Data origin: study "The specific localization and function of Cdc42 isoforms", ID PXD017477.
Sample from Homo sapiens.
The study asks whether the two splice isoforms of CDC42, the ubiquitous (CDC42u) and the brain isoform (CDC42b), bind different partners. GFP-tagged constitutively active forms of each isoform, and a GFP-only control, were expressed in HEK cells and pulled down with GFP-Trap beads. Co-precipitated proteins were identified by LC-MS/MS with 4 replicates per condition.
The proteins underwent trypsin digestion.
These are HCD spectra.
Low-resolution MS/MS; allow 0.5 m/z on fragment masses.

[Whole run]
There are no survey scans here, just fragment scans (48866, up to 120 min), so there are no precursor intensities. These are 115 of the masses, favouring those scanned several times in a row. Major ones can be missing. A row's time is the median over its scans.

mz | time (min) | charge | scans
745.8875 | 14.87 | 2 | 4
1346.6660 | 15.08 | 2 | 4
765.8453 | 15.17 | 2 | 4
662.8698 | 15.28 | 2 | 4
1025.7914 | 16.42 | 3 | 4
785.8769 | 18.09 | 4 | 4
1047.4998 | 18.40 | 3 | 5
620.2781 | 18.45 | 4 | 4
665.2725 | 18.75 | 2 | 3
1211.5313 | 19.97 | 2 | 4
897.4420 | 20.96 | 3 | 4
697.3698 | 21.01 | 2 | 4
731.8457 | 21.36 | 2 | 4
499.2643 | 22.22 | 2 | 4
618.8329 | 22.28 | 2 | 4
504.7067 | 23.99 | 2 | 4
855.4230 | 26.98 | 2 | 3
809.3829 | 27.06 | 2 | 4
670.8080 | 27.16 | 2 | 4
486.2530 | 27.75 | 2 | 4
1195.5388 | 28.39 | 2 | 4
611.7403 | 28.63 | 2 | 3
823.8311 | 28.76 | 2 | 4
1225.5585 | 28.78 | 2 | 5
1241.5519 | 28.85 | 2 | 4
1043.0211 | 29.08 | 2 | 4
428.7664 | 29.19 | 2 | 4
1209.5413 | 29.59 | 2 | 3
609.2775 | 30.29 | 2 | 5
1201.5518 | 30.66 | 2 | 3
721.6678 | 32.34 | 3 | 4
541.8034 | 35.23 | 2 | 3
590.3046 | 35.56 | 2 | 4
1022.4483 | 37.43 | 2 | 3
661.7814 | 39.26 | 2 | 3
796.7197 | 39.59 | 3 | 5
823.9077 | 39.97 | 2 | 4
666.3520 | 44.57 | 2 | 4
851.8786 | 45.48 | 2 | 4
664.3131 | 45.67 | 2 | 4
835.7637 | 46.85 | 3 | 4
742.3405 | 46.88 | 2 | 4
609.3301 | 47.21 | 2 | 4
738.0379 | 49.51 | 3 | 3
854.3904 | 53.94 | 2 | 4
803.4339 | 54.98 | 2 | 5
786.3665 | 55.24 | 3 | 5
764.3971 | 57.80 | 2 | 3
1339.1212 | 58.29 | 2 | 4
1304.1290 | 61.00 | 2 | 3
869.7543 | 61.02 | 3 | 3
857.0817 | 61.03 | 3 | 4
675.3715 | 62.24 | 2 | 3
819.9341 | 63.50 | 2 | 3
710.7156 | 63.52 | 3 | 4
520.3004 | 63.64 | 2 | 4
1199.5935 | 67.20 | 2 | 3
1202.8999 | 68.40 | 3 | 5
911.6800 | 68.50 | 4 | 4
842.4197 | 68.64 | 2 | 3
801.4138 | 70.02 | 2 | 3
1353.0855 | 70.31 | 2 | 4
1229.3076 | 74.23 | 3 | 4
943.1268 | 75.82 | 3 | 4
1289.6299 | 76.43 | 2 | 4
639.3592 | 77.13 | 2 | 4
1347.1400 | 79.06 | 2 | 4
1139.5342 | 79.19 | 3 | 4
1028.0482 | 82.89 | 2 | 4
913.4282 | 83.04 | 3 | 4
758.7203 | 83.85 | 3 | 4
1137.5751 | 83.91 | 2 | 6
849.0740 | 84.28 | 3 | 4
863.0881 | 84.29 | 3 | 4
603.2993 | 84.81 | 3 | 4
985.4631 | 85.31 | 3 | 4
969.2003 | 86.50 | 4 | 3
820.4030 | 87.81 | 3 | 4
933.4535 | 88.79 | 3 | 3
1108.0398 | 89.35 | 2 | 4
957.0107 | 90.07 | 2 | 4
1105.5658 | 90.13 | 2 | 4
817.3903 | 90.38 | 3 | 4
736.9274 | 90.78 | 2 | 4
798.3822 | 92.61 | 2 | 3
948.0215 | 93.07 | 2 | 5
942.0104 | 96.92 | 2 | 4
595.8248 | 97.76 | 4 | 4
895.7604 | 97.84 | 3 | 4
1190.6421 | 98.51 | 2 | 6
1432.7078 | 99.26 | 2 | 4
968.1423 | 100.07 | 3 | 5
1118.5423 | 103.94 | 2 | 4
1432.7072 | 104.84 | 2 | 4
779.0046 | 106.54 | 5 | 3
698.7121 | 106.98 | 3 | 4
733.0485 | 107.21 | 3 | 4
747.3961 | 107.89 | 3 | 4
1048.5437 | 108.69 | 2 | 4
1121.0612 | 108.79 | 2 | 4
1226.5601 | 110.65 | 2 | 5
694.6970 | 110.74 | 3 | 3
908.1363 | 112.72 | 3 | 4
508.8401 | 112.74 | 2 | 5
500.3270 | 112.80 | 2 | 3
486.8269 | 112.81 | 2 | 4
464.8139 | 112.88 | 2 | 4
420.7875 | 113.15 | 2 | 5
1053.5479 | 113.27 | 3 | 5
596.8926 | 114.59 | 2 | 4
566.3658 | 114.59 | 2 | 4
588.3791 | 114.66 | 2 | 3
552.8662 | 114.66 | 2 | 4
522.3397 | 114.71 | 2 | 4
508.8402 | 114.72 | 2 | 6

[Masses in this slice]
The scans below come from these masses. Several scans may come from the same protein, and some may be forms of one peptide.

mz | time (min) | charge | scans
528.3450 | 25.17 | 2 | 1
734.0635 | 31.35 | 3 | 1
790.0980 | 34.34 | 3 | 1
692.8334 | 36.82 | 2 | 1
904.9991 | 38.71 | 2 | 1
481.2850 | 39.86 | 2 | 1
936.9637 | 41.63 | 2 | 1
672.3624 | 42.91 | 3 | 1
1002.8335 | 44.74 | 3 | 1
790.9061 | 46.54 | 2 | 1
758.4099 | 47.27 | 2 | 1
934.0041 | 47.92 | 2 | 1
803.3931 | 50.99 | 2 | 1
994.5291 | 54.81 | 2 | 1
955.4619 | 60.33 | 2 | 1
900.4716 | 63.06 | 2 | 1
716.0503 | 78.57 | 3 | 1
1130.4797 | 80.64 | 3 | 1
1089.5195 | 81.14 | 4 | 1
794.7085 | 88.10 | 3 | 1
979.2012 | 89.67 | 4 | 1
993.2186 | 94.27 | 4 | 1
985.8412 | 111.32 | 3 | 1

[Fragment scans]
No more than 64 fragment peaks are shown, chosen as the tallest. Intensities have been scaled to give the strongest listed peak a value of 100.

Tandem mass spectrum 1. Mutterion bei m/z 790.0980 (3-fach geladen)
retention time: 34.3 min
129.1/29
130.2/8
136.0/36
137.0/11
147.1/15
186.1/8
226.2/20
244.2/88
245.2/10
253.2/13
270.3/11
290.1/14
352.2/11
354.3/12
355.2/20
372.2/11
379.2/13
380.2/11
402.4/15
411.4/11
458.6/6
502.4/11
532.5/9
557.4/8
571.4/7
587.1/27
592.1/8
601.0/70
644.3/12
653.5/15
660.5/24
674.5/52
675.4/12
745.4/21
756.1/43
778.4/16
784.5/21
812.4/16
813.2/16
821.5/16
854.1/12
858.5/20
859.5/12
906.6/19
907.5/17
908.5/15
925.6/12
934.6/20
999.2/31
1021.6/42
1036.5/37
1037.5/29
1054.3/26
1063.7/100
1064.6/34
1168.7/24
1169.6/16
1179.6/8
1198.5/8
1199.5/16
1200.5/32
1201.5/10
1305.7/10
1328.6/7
Interpretation: LRAPPNATLEHFYLTSGKQPK
Confidence in the match: almost certain
Other candidates: n/a
From: Ceramide synthase 2 (CERS2, Q96G23)
Ion assignments: 1063.7 = b10+, 244.2 = y2+, 601.0 = b11++, 674.5 = b12++, 756.1 = b13++, 1021.6 = y9+, 136.0 = Y immonium, 1064.6 = b10+ iso1, 1200.5 = b11+, 999.2 = b18++, 129.1 = y1-H2O+, 1054.3 = b19-H2O++, 1168.7 = y10+, 784.5 = precursor-H2O+++, 745.4 = y7+, 226.2 = y2-H2O+, 355.2 = y3-NH3+, 934.6 = b9+, 858.5 = y8+, 906.6 = b16++ or a9+, 821.5 = b8+, 812.4 = b14++, 1169.6 = y10+ iso1, 147.1 = y1+, 653.5 = y11++, 253.2 = b2-NH3+, 644.3 = y6+, 354.3 = y3-H2O+, 854.1 = b15-H2O++, 859.5 = y8+ iso1, 372.2 = y3+, 270.3 = b2+, 411.4 = b8++, 1201.5 = b11+ iso1, 1305.7 = y11+, 532.5 = b10++, 557.4 = y5+, 592.1 = b11-H2O++

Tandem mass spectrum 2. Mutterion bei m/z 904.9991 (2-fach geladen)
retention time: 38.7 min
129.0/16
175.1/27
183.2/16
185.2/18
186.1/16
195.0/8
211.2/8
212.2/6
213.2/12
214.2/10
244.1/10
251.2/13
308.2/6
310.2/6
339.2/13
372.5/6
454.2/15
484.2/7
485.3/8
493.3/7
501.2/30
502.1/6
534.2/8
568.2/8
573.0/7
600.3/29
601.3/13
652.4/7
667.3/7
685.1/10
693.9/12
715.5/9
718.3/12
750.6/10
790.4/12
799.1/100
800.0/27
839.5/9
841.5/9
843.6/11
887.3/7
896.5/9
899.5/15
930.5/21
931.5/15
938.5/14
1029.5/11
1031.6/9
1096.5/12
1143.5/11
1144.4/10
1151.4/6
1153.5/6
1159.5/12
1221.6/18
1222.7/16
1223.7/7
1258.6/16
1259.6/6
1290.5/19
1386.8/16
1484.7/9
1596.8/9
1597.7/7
Interpretation: VLPIQDNVSKDVPQTR
Confidence in the match: almost certain
Other candidates: n/a
From: Protein FAM114A2 (FAM114A2, Q9NRY5)
Ion assignments: 799.1 = y14++, 501.2 = y4+, 600.3 = y5+, 175.1 = y1+, 930.5 = y8+, 185.2 = a2+, 1258.6 = y11+, 1386.8 = y12+, 931.5 = y8+ iso1, 938.5 = a9+, 601.3 = y5+ iso1, 693.9 = y12++, 213.2 = b2+, 843.6 = y7+, 1029.5 = y9+, 1143.5 = y10+, 750.6 = y13++, 1144.4 = y10+ iso1, 715.5 = y6+, 1596.8 = y14+, 195.0 = b2-H2O+, 534.2 = b5-NH3+, 484.2 = y4-NH3+, 1597.7 = y14+ iso1, 1259.6 = y11+ iso1, 310.2 = b3+, 502.1 = y4+ iso1

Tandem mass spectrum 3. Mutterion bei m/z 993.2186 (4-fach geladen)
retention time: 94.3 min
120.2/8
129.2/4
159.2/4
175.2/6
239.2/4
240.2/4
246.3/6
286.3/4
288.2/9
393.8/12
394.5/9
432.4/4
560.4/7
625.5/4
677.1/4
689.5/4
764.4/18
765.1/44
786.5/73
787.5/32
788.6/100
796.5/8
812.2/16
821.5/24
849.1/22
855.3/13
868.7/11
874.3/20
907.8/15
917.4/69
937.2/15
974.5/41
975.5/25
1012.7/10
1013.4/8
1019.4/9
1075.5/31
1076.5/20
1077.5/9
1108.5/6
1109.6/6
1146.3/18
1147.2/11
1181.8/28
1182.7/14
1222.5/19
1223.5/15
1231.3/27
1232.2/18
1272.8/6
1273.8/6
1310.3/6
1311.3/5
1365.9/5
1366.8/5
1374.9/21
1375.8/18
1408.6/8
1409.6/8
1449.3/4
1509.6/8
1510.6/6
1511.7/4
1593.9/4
Interpretation: ERPEISPPSDFEHTIHVGFDAVTGEFTGMPEQWAR
Confidence in the match: almost certain
Other candidates: n/a
From: Serine/threonine-protein kinase PAK 2 (PAK2, Q13177)
Ion assignments: 786.5 = y6+, 917.4 = y7+, 974.5 = y8+, 787.5 = y6+ iso1, 1075.5 = y9+, 1181.8 = b21++, 1231.3 = b22++, 821.5 = b22+++, 1374.9 = b25++, 1076.5 = y9+ iso1, 1222.5 = y10+, 764.4 = b20+++, 1146.3 = b20++, 812.2 = b14++, 1223.5 = y10+ iso1, 937.2 = b16++, 393.8 = y6++, 868.7 = b15++, 1408.6 = y12+, 1509.6 = y13+, 120.2 = F immonium, 1409.6 = y12+ iso1, 560.4 = y4+, 1510.6 = y13+ iso1, 1108.5 = b10+, 1272.8 = b23-H2O++, 1310.3 = b24++, 246.3 = y2+, 175.2 = y1+, 1365.9 = b25-H2O++, 625.5 = b5+, 159.2 = W immonium, 432.4 = y3+, 286.3 = b2+, 689.5 = y5+

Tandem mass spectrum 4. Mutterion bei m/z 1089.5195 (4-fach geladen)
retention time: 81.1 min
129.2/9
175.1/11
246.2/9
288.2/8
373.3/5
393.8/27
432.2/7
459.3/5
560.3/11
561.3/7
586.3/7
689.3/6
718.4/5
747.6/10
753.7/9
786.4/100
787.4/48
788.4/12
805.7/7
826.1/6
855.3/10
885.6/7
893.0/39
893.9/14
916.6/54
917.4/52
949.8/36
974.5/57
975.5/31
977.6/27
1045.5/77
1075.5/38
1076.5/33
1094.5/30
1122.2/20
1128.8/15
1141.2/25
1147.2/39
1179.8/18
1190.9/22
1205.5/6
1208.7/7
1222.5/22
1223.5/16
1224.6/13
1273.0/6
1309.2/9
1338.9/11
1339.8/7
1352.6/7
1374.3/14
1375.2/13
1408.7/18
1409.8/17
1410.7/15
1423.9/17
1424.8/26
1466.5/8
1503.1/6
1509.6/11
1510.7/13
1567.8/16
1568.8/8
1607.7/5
Relative to scan 3, this peptide measures about 385.20 Da heavier. Shared peaks include scan 3's y5+, y6+, y6++, y8+, y9+, y10+, y12+ and y13+. Shifted by that mass, divided by the ion's charge: scan 3's b20++ to 1338.9 (b23++ here), b20+++ to 893.0 (b23+++ here), b21++ to 1374.3 (b24++ here), b22++ to 1423.9 (b25++ here), b22+++ to 949.8 (b25+++ here).
Interpretation: KEKERPEISPPSDFEHTIHVGFDAVTGEFTGMPEQWAR
Confidence in the match: highly likely
Other candidates: n/a
From: Serine/threonine-protein kinase PAK 2 (PAK2, Q13177)
Ion assignments: 786.4 = y6+, 1045.5 = b28+++, 974.5 = y8+, 916.6 = b24+++, 787.4 = y6+ iso1, 893.0 = b23+++, 1147.2 = b31+++, 1075.5 = y9+, 949.8 = b25+++, 975.5 = y8+ iso1, 1094.5 = b29+++, 393.8 = y6++, 1222.5 = y10+, 1408.7 = y12+, 1423.9 = b25++, 1409.8 = y12+ iso1, 1223.5 = y10+ iso1, 1374.3 = b24++, 1510.7 = y13+ iso1, 560.3 = y4+, 1509.6 = y13+, 1338.9 = b23++, 175.1 = y1+, 747.6 = b13++, 246.2 = y2+, 753.7 = b19+++, 432.2 = y3+, 885.6 = b15++, 805.7 = b21+++, 1503.1 = b27++, 689.3 = y5+, 459.3 = y7++

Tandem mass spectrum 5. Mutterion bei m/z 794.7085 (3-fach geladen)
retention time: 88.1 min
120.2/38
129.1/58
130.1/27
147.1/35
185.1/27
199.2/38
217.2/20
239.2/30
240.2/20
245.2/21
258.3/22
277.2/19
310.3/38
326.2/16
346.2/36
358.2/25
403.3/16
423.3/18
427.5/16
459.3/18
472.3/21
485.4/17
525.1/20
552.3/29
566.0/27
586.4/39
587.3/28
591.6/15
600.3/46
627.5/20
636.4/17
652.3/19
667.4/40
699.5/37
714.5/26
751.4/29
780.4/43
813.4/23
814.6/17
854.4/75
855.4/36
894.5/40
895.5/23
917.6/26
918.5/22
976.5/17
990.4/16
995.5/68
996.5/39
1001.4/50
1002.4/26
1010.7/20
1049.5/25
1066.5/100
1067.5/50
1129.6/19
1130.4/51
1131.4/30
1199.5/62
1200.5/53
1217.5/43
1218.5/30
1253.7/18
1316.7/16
Interpretation: FDRFNACFESVATNIDEIYK
Confidence in the match: highly likely
Other candidates: n/a
From: Structural maintenance of chromosomes protein 1A (SMC1A, Q14683)
Ion assignments: 1066.5 = y9+, 854.4 = b7+, 995.5 = y8+, 129.1 = y1-H2O+, 1130.4 = b9+, 1067.5 = y9+ iso1, 1001.4 = b8+, 600.3 = b10-H2O++, 780.4 = y6+, 1217.5 = b10+, 894.5 = y7+, 667.4 = y5+, 996.5 = y8+ iso1, 310.3 = y2+, 120.2 = F immonium, 855.4 = b7+ iso1, 147.1 = y1+, 1218.5 = b10+ iso1, 1131.4 = b9+ iso1, 751.4 = b6+, 552.3 = y4+, 566.0 = b9++, 1002.4 = b8+ iso1, 1049.5 = y9-NH3+, 895.5 = y7+ iso1, 245.2 = b2-H2O+, 652.3 = a5+, 423.3 = y3+, 1316.7 = b11+

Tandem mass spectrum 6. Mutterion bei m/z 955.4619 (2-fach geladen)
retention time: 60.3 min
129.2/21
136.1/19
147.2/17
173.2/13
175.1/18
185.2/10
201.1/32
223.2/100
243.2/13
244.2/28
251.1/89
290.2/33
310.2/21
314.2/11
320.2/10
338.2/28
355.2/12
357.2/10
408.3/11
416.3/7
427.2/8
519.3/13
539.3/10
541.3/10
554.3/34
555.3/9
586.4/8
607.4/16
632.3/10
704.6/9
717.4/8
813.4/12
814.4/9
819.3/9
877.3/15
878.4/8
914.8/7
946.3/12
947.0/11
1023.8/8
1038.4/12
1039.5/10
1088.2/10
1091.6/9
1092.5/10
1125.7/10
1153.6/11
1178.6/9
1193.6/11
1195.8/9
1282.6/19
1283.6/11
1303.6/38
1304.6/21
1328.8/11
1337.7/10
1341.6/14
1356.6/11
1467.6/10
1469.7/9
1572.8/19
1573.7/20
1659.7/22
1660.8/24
Interpretation: HISPTAPDTLGCYPFYK
Confidence in the match: highly likely
Other candidates: n/a
From: DNA polymerase delta subunit 2 (POLD2, P49005)
Ion assignments: 223.2 = a2+, 251.1 = b2+, 1303.6 = y11+, 554.3 = y4+, 338.2 = b3+, 1660.8 = y15+ iso1, 1659.7 = y15+, 310.2 = y2+ or a3+, 129.2 = y1-H2O+, 1304.6 = y11+ iso1, 1573.7 = y14+ iso1, 1572.8 = y14+, 136.1 = Y immonium, 147.2 = y1+, 607.4 = b6+, 877.3 = y7+, 519.3 = b5-NH3+, 946.3 = precursor-H2O++, 1193.6 = b12+, 1356.6 = b13+, 320.2 = b3-H2O+, 1091.6 = y9+, 819.3 = b8+, 555.3 = y4+ iso1, 717.4 = y5+, 878.4 = y7+ iso1

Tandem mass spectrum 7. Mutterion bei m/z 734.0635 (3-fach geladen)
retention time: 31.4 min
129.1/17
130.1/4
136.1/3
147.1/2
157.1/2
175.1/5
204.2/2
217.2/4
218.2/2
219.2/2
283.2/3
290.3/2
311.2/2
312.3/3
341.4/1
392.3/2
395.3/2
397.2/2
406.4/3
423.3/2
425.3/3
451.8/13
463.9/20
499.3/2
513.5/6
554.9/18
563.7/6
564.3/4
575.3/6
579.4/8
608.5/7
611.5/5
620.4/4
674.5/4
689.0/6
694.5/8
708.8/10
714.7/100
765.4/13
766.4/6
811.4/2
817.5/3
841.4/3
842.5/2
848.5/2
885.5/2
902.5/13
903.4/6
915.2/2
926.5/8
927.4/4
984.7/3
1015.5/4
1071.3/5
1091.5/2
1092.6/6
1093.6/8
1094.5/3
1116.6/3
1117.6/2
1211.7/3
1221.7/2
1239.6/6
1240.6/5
Interpretation: unknown

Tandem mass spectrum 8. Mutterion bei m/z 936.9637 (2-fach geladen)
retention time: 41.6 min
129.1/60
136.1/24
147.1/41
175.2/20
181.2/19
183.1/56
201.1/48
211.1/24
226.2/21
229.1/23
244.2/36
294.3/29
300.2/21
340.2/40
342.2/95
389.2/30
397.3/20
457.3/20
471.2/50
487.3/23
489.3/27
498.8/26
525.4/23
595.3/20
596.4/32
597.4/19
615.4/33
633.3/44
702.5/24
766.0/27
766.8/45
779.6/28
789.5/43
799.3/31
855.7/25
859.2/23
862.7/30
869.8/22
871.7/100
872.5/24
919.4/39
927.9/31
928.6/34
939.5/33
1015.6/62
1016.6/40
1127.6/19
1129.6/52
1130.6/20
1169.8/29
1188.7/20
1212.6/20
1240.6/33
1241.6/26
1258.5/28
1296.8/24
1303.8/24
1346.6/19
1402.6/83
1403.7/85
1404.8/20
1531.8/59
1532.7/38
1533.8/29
Interpretation: MPIEGSENPERPFLEK
Confidence in the match: almost certain
Other candidates: n/a
From: Cyclin-T1 (CCNT1, O60563)
Ion assignments: 871.7 = y15++, 342.2 = b3+, 1403.7 = y12+ iso1, 1402.6 = y12+, 1015.6 = y8+, 129.1 = y1-H2O+, 1531.8 = y13+, 1129.6 = y9+, 471.2 = b4+, 201.1 = a2+, 766.8 = y13++, 633.3 = y5+, 789.5 = y6+, 147.1 = y1+, 1016.6 = y8+ iso1, 1532.7 = y13+ iso1, 615.4 = b6+, 1240.6 = b11+, 927.9 = precursor-H2O++, 389.2 = y3+, 1258.5 = y10+, 211.1 = b2-H2O+, 229.1 = b2+, 1212.6 = a11+, 1130.6 = y9+ iso1

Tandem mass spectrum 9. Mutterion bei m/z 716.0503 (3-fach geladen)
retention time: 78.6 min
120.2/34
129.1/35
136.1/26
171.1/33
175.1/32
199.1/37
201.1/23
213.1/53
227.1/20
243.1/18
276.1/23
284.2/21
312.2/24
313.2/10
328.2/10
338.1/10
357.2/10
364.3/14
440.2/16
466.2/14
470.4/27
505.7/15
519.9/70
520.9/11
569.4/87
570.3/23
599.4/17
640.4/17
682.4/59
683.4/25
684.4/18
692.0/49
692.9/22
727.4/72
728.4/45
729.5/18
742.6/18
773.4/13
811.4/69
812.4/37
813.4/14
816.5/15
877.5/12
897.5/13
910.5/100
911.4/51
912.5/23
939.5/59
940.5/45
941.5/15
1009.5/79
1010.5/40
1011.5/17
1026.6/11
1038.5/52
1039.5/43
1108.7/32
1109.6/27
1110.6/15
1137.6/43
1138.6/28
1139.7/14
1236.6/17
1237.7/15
Interpretation: TIREVQPDVVVVELCQYR
Confidence in the match: highly likely
Other candidates: n/a
From: TraB domain-containing protein (TRABD, Q9H4I3)
Ion assignments: 910.5 = y7+, 569.4 = b10++ or y4+, 1009.5 = y8+, 727.4 = b6+, 519.9 = b9++, 811.4 = y6+, 682.4 = y5+, 939.5 = b8+, 1038.5 = b9+, 911.4 = y7+ iso1, 940.5 = b8+ iso1, 1039.5 = b9+ iso1, 1137.6 = b10+, 1010.5 = y8+ iso1, 812.4 = y6+ iso1, 175.1 = y1+, 1108.7 = y9+, 1138.6 = b10+ iso1, 1109.6 = y9+ iso1, 470.4 = b8++, 136.1 = Y immonium, 683.4 = y5+ iso1, 599.4 = b5+, 1236.6 = b11+, 1237.7 = b11+ iso1, 466.2 = y3+, 364.3 = b6++, 338.1 = y2+

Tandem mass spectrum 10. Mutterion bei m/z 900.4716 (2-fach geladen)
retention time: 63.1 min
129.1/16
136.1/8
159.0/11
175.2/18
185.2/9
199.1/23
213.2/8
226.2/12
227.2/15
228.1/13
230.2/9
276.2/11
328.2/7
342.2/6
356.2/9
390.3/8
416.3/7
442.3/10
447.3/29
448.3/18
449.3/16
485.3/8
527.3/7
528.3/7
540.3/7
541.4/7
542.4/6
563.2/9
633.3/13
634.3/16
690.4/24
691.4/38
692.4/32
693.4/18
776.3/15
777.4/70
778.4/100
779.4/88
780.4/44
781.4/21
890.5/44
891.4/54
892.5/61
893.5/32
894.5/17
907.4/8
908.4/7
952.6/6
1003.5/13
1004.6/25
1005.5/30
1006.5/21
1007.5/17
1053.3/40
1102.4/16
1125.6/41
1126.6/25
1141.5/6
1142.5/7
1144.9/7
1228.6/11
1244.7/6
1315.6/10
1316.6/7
Interpretation: LIEESCPQLANSVQIR
Confidence in the match: highly likely
Other candidates: n/a
From: Anaphase-promoting complex subunit 5 (ANAPC5, Q9UJX4)
Ion assignments: 891.4 = precursor-H2O++, 1125.6 = y10+, 1126.6 = y10+ iso1, 199.1 = a2+, 175.2 = y1+, 227.2 = b2+, 1228.6 = y11+, 1315.6 = y12+, 563.2 = y10++, 356.2 = b3+, 485.3 = b4+, 328.2 = a3+, 1316.6 = y12+ iso1, 416.3 = y3+

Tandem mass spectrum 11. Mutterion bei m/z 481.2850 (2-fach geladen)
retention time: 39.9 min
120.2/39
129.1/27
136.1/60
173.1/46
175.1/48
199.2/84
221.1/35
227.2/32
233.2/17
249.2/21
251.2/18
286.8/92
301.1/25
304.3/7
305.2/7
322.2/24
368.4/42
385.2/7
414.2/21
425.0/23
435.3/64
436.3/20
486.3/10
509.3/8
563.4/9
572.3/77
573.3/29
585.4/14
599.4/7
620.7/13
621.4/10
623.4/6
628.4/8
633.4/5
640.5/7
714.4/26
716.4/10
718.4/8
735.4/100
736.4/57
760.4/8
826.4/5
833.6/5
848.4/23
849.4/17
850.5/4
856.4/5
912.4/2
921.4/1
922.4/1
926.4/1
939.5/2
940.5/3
Interpretation: LLYHLFR
Confidence in the match: almost certain
Other candidates: n/a
From: E3 ubiquitin-protein ligase listerin (LTN1, O94822)
Ion assignments: 735.4 = y5+, 286.8 = y4++, 199.2 = a2+, 572.3 = y4+, 435.3 = y3+, 136.1 = Y immonium, 736.4 = y5+ iso1, 175.1 = y1+, 368.4 = y5++, 120.2 = F immonium, 227.2 = b2+, 573.3 = y4+ iso1, 322.2 = y2+, 848.4 = y6+, 425.0 = y6++, 436.3 = y3+ iso1, 718.4 = y5-NH3+, 509.3 = b4-H2O+, 640.5 = b5+, 305.2 = y2-NH3+, 304.3 = y2-H2O+, 623.4 = b5-NH3+

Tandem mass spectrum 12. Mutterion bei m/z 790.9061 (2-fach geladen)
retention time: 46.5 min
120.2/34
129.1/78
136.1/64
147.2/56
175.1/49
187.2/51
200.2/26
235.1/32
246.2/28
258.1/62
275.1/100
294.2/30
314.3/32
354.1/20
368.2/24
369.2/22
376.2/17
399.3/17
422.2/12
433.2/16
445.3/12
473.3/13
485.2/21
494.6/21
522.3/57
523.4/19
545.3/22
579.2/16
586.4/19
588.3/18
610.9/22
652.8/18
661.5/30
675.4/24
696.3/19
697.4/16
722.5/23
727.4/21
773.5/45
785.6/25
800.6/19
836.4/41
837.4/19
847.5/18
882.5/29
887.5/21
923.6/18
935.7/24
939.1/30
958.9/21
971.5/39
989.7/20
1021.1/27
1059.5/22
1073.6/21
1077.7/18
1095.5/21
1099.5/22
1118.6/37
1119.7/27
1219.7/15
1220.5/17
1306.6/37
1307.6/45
Interpretation: HHSTPLIVCAPMFK
Confidence in the match: highly likely
Other candidates: n/a
From: Translation initiation factor eIF2B subunit beta (EIF2B2, P49770)
Ion assignments: 275.1 = b2+, 129.1 = y1-H2O+, 522.3 = y4+, 147.2 = y1+, 1118.6 = y10+, 1306.6 = y12+, 120.2 = F immonium, 294.2 = y2+, 1119.7 = y10+ iso1, 722.5 = y13++, 1059.5 = b10+, 696.3 = y6+, 523.4 = y4+ iso1, 1219.7 = y11+, 445.3 = b4-H2O+

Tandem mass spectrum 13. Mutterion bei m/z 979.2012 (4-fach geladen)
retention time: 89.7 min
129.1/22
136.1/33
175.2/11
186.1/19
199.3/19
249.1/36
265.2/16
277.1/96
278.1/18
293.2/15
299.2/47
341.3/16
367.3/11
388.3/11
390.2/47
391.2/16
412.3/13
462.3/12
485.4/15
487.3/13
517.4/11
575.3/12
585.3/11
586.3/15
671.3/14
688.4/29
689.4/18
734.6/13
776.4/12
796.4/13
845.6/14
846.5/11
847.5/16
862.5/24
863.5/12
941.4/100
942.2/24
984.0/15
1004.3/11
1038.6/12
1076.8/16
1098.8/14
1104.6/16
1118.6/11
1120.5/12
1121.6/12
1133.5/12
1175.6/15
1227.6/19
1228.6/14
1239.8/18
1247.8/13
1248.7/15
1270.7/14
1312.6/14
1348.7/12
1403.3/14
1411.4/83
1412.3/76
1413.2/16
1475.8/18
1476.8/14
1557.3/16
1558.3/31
Interpretation: FEIINAIYEPTEEECEWKPDEEDEISEELKEK
Confidence in the match: highly likely
Other candidates: n/a
From: Nucleosome assembly protein 1-like 1 (NAP1L1, P55209)
Ion assignments: 941.4 = y23+++, 277.1 = b2+, 1411.4 = y23++, 390.2 = b3+, 249.1 = a2+, 136.1 = Y immonium, 688.4 = b6+, 862.5 = y7+, 129.1 = y1-H2O+, 1475.8 = y24++, 1557.3 = y25++, 1104.6 = y9+, 391.2 = b3+ iso1, 1175.6 = y29+++, 485.4 = b4-H2O+, 845.6 = y14++, 671.3 = b6-NH3+, 1247.8 = y20++, 863.5 = y7+ iso1, 1038.6 = y25+++, 1348.7 = y11+, 517.4 = y4+, 388.3 = y6++, 1118.6 = y18++

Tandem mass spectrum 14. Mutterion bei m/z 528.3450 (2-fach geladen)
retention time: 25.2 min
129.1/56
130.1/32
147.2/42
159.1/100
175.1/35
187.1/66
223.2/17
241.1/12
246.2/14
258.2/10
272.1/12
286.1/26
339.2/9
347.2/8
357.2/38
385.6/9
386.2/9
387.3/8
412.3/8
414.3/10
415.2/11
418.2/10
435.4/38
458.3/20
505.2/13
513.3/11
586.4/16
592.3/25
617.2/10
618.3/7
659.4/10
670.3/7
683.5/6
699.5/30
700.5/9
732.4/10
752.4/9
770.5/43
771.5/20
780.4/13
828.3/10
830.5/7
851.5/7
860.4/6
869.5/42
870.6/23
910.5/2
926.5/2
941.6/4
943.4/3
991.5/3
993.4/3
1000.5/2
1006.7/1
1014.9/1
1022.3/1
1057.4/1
Interpretation: SVVALKTPIK
Confidence in the match: almost certain
Other candidates: n/a
From: CDGSH iron-sulfur domain-containing protein 3, mitochondrial (CISD3, P0C7P0)
Ion assignments: 159.1 = a2+, 187.1 = b2+, 129.1 = y1-H2O+, 770.5 = y7+, 869.5 = y8+, 147.2 = y1+, 435.4 = y8++, 357.2 = y3+ or b4+, 699.5 = y6+ or b7+, 286.1 = b3+, 870.6 = y8+ iso1, 458.3 = y4+, 771.5 = y7+ iso1, 586.4 = y5+, 258.2 = a3+, 339.2 = b4-H2O+ or y3-H2O+, 386.2 = y7++, 752.4 = y7-H2O+, 851.5 = y8-H2O+

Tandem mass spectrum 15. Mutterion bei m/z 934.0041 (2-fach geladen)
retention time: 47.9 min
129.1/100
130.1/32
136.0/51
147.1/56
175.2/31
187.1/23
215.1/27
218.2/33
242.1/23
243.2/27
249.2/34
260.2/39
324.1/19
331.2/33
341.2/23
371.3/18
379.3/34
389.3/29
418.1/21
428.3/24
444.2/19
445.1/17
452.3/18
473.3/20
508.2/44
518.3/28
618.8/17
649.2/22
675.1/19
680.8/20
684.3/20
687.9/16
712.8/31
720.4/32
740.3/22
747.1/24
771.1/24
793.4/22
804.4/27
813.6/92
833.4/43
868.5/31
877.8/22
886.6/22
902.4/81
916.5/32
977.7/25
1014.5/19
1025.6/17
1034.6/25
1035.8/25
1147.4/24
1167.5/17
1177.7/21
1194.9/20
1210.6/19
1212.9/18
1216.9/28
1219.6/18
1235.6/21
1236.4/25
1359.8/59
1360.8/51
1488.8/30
Interpretation: LQHEGKELVIAMEELK
Confidence in the match: almost certain
Other candidates: n/a
From: Exocyst complex component 6B (EXOC6B, Q9Y2D4)
Ion assignments: 129.1 = y1-H2O+, 813.6 = y14++, 1359.8 = y12+, 147.1 = y1+, 1360.8 = y12+ iso1, 508.2 = b4+, 833.4 = y7+, 260.2 = y2+, 379.3 = b3+, 720.4 = y6+, 1488.8 = y13+, 389.3 = y3+, 518.3 = y4+, 804.4 = b7-H2O+, 243.2 = y2-NH3+, 1034.6 = b9+, 242.1 = b2+, 649.2 = y5+, 371.3 = y3-H2O+

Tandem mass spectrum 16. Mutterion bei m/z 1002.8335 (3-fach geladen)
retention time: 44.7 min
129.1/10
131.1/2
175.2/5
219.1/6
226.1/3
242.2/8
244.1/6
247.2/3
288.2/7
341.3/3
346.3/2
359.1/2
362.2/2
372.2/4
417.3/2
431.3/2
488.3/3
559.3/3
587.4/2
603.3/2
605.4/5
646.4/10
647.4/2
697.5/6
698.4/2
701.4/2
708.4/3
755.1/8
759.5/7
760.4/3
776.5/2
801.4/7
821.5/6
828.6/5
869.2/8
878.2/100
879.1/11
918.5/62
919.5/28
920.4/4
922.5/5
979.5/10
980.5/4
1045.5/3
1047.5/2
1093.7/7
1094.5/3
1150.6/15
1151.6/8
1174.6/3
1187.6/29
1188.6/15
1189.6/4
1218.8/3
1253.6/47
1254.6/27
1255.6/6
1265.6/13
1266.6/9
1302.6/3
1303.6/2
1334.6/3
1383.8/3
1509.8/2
Interpretation: LQVTEHLPEKIESSLQEDEPENDAKK
Confidence in the match: almost certain
Other candidates: n/a
From: Complex I assembly factor TIMMDC1, mitochondrial (TIMMDC1, Q9NPL8)
Ion assignments: 918.5 = b8+, 919.5 = b8+ iso1, 1150.6 = y20++, 1265.6 = b22-NH3++, 129.1 = y1-H2O+, 242.2 = b2+, 1093.7 = y19++, 801.4 = y7+, 288.2 = y5++, 821.5 = b7+, 708.4 = b6+, 1045.5 = y9+, 1218.8 = y21++, 341.3 = b3+, 1174.6 = y10+, 1302.6 = y11+, 1047.5 = b9+, 1303.6 = y11+ iso1, 346.3 = y3+

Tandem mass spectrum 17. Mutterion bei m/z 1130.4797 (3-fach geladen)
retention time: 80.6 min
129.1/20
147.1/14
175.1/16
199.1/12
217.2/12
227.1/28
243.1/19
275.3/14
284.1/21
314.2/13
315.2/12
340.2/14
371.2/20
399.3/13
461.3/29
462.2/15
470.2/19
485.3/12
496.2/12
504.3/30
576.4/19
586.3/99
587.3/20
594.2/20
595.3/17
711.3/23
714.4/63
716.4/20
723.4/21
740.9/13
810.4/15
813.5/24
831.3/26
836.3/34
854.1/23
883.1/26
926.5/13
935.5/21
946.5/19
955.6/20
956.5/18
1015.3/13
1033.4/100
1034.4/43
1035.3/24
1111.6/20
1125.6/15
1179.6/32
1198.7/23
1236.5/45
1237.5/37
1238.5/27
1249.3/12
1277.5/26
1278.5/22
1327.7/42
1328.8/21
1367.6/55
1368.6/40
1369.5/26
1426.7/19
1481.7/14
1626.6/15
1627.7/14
Interpretation: MRSEPDDSDPFSFDGPEIM[+15.9949]GCT[-18.0106]GCQIDWKK
Confidence in the match: less likely
Other candidates: MRSEPDDSDPFSFDGPE[-18.0106]IM[+15.9949]GCTGCQIDWKK, less likely
The doubt is over which residue is modified.
From: Nucleosome assembly protein 1-like 1 (NAP1L1, P55209), if the peptide is right
Ion assignments for the leading candidate: 1033.4 = b9+, 1367.6 = y12+, 1236.5 = y22++, 1034.4 = b9+ iso1, 1368.6 = y12+ iso1, 504.3 = b4+, 461.3 = y3+, 831.3 = b7+, 1277.5 = b11+, 854.1 = y15++, 1278.5 = b11+ iso1, 955.6 = b17++, 716.4 = b6+, 129.1 = y1-H2O+, 576.4 = y4+, 946.5 = b17-H2O++, 1626.6 = b14+, 275.3 = y2+, 1627.7 = b14+ iso1, 147.1 = y1+, 740.9 = y13++, 1015.3 = b9-H2O+

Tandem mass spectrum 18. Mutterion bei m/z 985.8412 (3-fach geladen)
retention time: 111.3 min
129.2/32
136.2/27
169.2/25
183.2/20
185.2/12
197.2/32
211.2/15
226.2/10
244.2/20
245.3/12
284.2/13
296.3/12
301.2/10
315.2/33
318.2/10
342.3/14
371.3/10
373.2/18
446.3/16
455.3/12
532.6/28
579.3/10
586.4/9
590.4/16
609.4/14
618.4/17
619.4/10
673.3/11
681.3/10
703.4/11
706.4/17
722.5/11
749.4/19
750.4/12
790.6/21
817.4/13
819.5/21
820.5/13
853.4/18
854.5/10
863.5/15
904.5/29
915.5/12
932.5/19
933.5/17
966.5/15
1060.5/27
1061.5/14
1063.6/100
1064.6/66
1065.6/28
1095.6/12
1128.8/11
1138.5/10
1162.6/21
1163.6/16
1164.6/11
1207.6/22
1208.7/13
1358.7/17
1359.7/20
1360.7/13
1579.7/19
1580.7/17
Interpretation: LKEMGFIIYGNEDSPVVPLMLYMPAK
Confidence in the match: almost certain
Other candidates: n/a
From: Serine palmitoyltransferase 2 (SPTLC2, O15270)
Ion assignments: 1063.6 = y9+, 1064.6 = y9+ iso1, 315.2 = y3+, 129.2 = y1-H2O+, 532.6 = y9++, 136.2 = Y immonium, 790.6 = b14-H2O++, 819.5 = b7+, 1162.6 = y10+, 932.5 = b8+, 1579.7 = b14-H2O+, 853.4 = y7+, 1358.7 = y12+, 706.4 = b6+, 1580.7 = b14-H2O+ iso1, 446.3 = y4+, 1163.6 = y10+ iso1, 966.5 = y8+, 609.4 = y5+, 820.5 = b7+ iso1, 915.5 = b8-NH3+, 1095.6 = b9+, 722.5 = y6+, 854.5 = y7+ iso1, 371.3 = b3+

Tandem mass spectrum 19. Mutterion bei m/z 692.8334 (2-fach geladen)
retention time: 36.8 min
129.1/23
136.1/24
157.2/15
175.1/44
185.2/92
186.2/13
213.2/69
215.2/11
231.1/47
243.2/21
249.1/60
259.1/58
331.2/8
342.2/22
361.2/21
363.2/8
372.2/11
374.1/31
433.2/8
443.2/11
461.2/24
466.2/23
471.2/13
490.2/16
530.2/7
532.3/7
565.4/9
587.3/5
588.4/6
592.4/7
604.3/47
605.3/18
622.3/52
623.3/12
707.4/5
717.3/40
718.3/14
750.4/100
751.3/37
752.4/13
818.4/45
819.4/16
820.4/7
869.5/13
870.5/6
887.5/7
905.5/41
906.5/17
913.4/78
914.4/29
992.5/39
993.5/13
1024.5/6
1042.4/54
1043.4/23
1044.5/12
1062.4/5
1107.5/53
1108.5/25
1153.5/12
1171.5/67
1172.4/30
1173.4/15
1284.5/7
Interpretation: VLEEYGAGVCSTR isolated at M+1
Confidence in the match: highly likely
Other candidates: n/a
From: Serine palmitoyltransferase 2 (SPTLC2, O15270)
Ion assignments: 750.4 = y8+, 185.2 = a2+, 913.4 = y9+, 213.2 = b2+, 1171.5 = y11+, 259.1 = y2-NH3+, 1042.4 = y10+, 622.3 = y6+, 175.1 = y1+, 751.3 = y8+ iso1, 1172.4 = y11+ iso1, 914.4 = y9+ iso1, 136.1 = Y immonium, 466.2 = y4+, 1043.4 = y10+ iso1, 342.2 = b3+, 819.4 = b8+, 157.2 = y1-H2O+, 471.2 = b4+, 623.3 = y6+ iso1, 1153.5 = y11-H2O+, 443.2 = a4+, 565.4 = y5+, 363.2 = y3+, 1284.5 = y12+, 820.4 = b8+ iso1, 1024.5 = y10-H2O+

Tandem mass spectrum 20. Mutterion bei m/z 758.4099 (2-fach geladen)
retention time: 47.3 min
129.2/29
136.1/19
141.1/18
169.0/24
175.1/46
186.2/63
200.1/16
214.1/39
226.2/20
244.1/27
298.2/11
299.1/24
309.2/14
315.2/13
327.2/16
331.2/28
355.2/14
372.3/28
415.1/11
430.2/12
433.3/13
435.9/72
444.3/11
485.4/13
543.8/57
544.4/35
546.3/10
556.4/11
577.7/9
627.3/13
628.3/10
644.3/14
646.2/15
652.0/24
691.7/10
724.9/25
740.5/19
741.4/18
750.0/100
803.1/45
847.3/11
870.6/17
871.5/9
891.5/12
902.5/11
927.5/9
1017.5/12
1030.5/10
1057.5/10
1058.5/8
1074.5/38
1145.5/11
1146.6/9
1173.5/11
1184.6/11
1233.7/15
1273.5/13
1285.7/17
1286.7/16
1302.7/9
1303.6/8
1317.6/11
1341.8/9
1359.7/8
Interpretation: NVTDTDILALERR
Confidence in the match: almost certain
Other candidates: n/a
From: Golgi pH regulator A (GPR89A, B7ZAQ6)
Ion assignments: 435.9 = y7++, 186.2 = a2+, 543.8 = y9++, 175.1 = y1+, 214.1 = b2+, 331.2 = y2+, 652.0 = y11++, 740.5 = y6-NH3+, 1285.7 = y11-NH3+, 870.6 = y7+, 1286.7 = y11-NH3+ iso1, 646.2 = b6+, 644.3 = y5+, 627.3 = y5-NH3+, 315.2 = b3+, 430.2 = b4+, 1184.6 = y10-NH3+, 298.2 = b3-NH3+, 556.4 = y4-NH3+, 1341.8 = b12+, 871.5 = y7+ iso1, 1302.7 = y11+, 1303.6 = y11+ iso1

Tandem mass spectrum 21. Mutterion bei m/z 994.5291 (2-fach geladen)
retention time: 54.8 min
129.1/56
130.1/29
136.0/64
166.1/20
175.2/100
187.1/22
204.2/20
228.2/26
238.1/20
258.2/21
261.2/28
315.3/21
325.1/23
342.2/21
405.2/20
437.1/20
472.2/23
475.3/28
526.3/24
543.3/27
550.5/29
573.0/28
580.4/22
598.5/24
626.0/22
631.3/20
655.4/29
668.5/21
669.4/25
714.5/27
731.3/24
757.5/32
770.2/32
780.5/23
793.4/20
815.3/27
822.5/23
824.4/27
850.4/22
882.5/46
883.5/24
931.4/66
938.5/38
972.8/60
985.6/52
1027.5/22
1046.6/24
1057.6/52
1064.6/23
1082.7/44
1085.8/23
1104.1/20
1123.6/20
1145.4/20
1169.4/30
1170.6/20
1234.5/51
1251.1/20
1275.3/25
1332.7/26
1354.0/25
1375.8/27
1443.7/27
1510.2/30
Interpretation: ILREIESTDTACIGPTLR
Confidence in the match: highly likely
Other candidates: n/a
From: Exocyst complex component 6B (EXOC6B, Q9Y2D4)
Ion assignments: 175.2 = y1+, 931.4 = y9+, 985.6 = precursor-H2O++, 1057.6 = b9+, 1234.5 = y12+, 824.4 = b7-NH3+, 543.3 = y5+, 1332.7 = b12+, 1046.6 = y10+, 526.3 = y5-NH3+

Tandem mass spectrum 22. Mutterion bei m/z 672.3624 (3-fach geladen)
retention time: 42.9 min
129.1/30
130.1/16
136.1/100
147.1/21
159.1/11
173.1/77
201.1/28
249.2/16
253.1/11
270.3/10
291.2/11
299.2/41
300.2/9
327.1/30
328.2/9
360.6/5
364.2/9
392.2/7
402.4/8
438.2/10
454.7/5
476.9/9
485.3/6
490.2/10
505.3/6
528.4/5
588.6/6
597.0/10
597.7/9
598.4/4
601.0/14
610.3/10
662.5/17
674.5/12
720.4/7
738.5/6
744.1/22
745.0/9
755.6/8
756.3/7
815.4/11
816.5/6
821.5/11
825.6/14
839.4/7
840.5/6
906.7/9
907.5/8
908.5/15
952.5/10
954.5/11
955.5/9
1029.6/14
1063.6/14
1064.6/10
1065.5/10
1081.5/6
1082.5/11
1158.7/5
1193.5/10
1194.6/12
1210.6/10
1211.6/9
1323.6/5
Compared with scan 1, this peptide measures about 353.21 Da lighter. The peaks in common include that scan's b2+, b8+, b10+, b11++, b12++, b13++ and y1+. Moved by the same mass: scan 1's y6+ to 291.2 (y3+ here), y7+ to 392.2 (y4+ here), y8+ to 505.3 (y5+ here), y10+ to 815.4 (y7+ here), y11+ to 952.5 (y8+ here).
Interpretation: LRAPPNATLEHFYLTSGK
Confidence in the match: almost certain
Other candidates: n/a
From: Ceramide synthase 2 (CERS2, Q96G23)
Ion assignments: 136.1 = Y immonium, 129.1 = y1-H2O+, 147.1 = y1+, 601.0 = b11++, 1063.6 = b10+, 1194.6 = y10+, 674.5 = b12++, 821.5 = b8+, 253.1 = b2-NH3+ or y5++, 291.2 = y3+, 815.4 = y7+, 952.5 = y8+, 438.2 = b4+, 1064.6 = b10+ iso1, 270.3 = b2+, 906.7 = b16++, 476.9 = y8++, 597.7 = y10++, 756.3 = b13++, 720.4 = b7+, 392.2 = y4+, 816.5 = y7+ iso1, 1081.5 = y9+, 505.3 = y5+, 360.6 = b7++

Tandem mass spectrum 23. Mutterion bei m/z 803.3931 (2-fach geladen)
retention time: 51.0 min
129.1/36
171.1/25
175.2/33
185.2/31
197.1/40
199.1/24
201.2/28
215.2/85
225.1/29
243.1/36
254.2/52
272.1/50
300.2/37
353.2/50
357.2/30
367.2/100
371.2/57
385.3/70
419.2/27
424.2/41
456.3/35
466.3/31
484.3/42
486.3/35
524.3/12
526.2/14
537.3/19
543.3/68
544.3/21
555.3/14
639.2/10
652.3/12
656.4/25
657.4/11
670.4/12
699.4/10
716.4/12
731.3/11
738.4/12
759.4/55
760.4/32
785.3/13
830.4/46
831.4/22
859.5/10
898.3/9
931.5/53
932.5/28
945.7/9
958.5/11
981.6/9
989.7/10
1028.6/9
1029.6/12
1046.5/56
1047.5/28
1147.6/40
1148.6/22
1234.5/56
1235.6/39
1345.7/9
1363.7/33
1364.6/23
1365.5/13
Compared with scan 21, this peptide measures about 382.27 Da lighter. Shared peaks include that scan's y1+, y5+, y9+, y10+ and y12+.
Interpretation: EIESTDTACIGPTLR
Confidence in the match: highly likely
Other candidates: n/a
From: Exocyst complex component 6B (EXOC6B, Q9Y2D4)
Ion assignments: 215.2 = a2+, 543.3 = y5+, 371.2 = y3-H2O+ or y7-H2O++, 1234.5 = y12+, 1046.5 = y10+, 759.4 = y7+, 931.5 = y9+, 830.4 = y8+, 1147.6 = y11+, 1235.6 = y12+ iso1, 243.1 = b2+, 486.3 = y4+, 175.2 = y1+, 1363.7 = y13+, 760.4 = y7+ iso1, 466.3 = y9++, 225.1 = b2-H2O+, 932.5 = y9+ iso1, 1047.5 = y10+ iso1, 656.4 = y6+, 1364.6 = y13+ iso1, 831.4 = y8+ iso1, 1148.6 = y11+ iso1, 544.3 = y5+ iso1, 526.2 = y5-NH3+, 1029.6 = y10-NH3+, 657.4 = y6+ iso1, 1028.6 = y10-H2O+, 1345.7 = y13-H2O+

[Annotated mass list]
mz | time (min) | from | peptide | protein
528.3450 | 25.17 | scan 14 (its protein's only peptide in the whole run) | SVVALKTPIK | CISD3 (rests on one peptide)
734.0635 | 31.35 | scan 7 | unlabelled | -
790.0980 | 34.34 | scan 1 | LRAPPNATLEHFYLTSGKQPK | CERS2
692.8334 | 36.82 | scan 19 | VLEEYGAGVCSTR isolated at M+1 | SPTLC2
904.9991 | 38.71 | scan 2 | VLPIQDNVSKDVPQTR | FAM114A2
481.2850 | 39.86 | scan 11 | LLYHLFR | LTN1
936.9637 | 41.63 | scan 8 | MPIEGSENPERPFLEK | CCNT1
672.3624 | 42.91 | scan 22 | LRAPPNATLEHFYLTSGK | CERS2
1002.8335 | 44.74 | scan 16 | LQVTEHLPEKIESSLQEDEPENDAKK | TIMMDC1
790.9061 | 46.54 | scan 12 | HHSTPLIVCAPMFK | EIF2B2
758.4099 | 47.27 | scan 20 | NVTDTDILALERR | GPR89A
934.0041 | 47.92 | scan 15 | LQHEGKELVIAMEELK | EXOC6B
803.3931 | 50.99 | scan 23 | EIESTDTACIGPTLR | EXOC6B
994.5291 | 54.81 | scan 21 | ILREIESTDTACIGPTLR | EXOC6B
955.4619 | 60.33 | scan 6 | HISPTAPDTLGCYPFYK | POLD2
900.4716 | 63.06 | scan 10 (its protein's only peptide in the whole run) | LIEESCPQLANSVQIR | ANAPC5 (rests on one peptide)
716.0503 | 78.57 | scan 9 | TIREVQPDVVVVELCQYR | TRABD
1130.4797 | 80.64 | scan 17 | MRSEPDDSDPFSFDGPEIM[+15.9949]GCT[-18.0106]GCQIDWKK (only a guess) | NAP1L1, if the peptide is right
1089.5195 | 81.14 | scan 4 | KEKERPEISPPSDFEHTIHVGFDAVTGEFTGMPEQWAR | PAK2
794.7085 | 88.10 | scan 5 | FDRFNACFESVATNIDEIYK | SMC1A
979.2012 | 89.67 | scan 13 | FEIINAIYEPTEEECEWKPDEEDEISEELKEK | NAP1L1
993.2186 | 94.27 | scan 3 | ERPEISPPSDFEHTIHVGFDAVTGEFTGMPEQWAR | PAK2
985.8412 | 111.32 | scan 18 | LKEMGFIIYGNEDSPVVPLMLYMPAK | SPTLC2

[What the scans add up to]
- Scans 1 and 22: 2 peptides of Ceramide synthase 2 (CERS2, Q96G23). These scans cover residues 76-96 of its 380 residues.
- Scans 3 and 4: 2 peptides of Serine/threonine-protein kinase PAK 2 (PAK2, Q13177). These scans cover residues 67-104 of its 524 residues.
- Scans 15, 21 and 23: 3 peptides of Exocyst complex component 6B (EXOC6B, Q9Y2D4). These scans cover residues 21-38 and 103-118 of its 811 residues.
- Scans 18 and 19: 2 peptides of Serine palmitoyltransferase 2 (SPTLC2, O15270). These scans cover residues 195-207 and 453-478 of its 562 residues.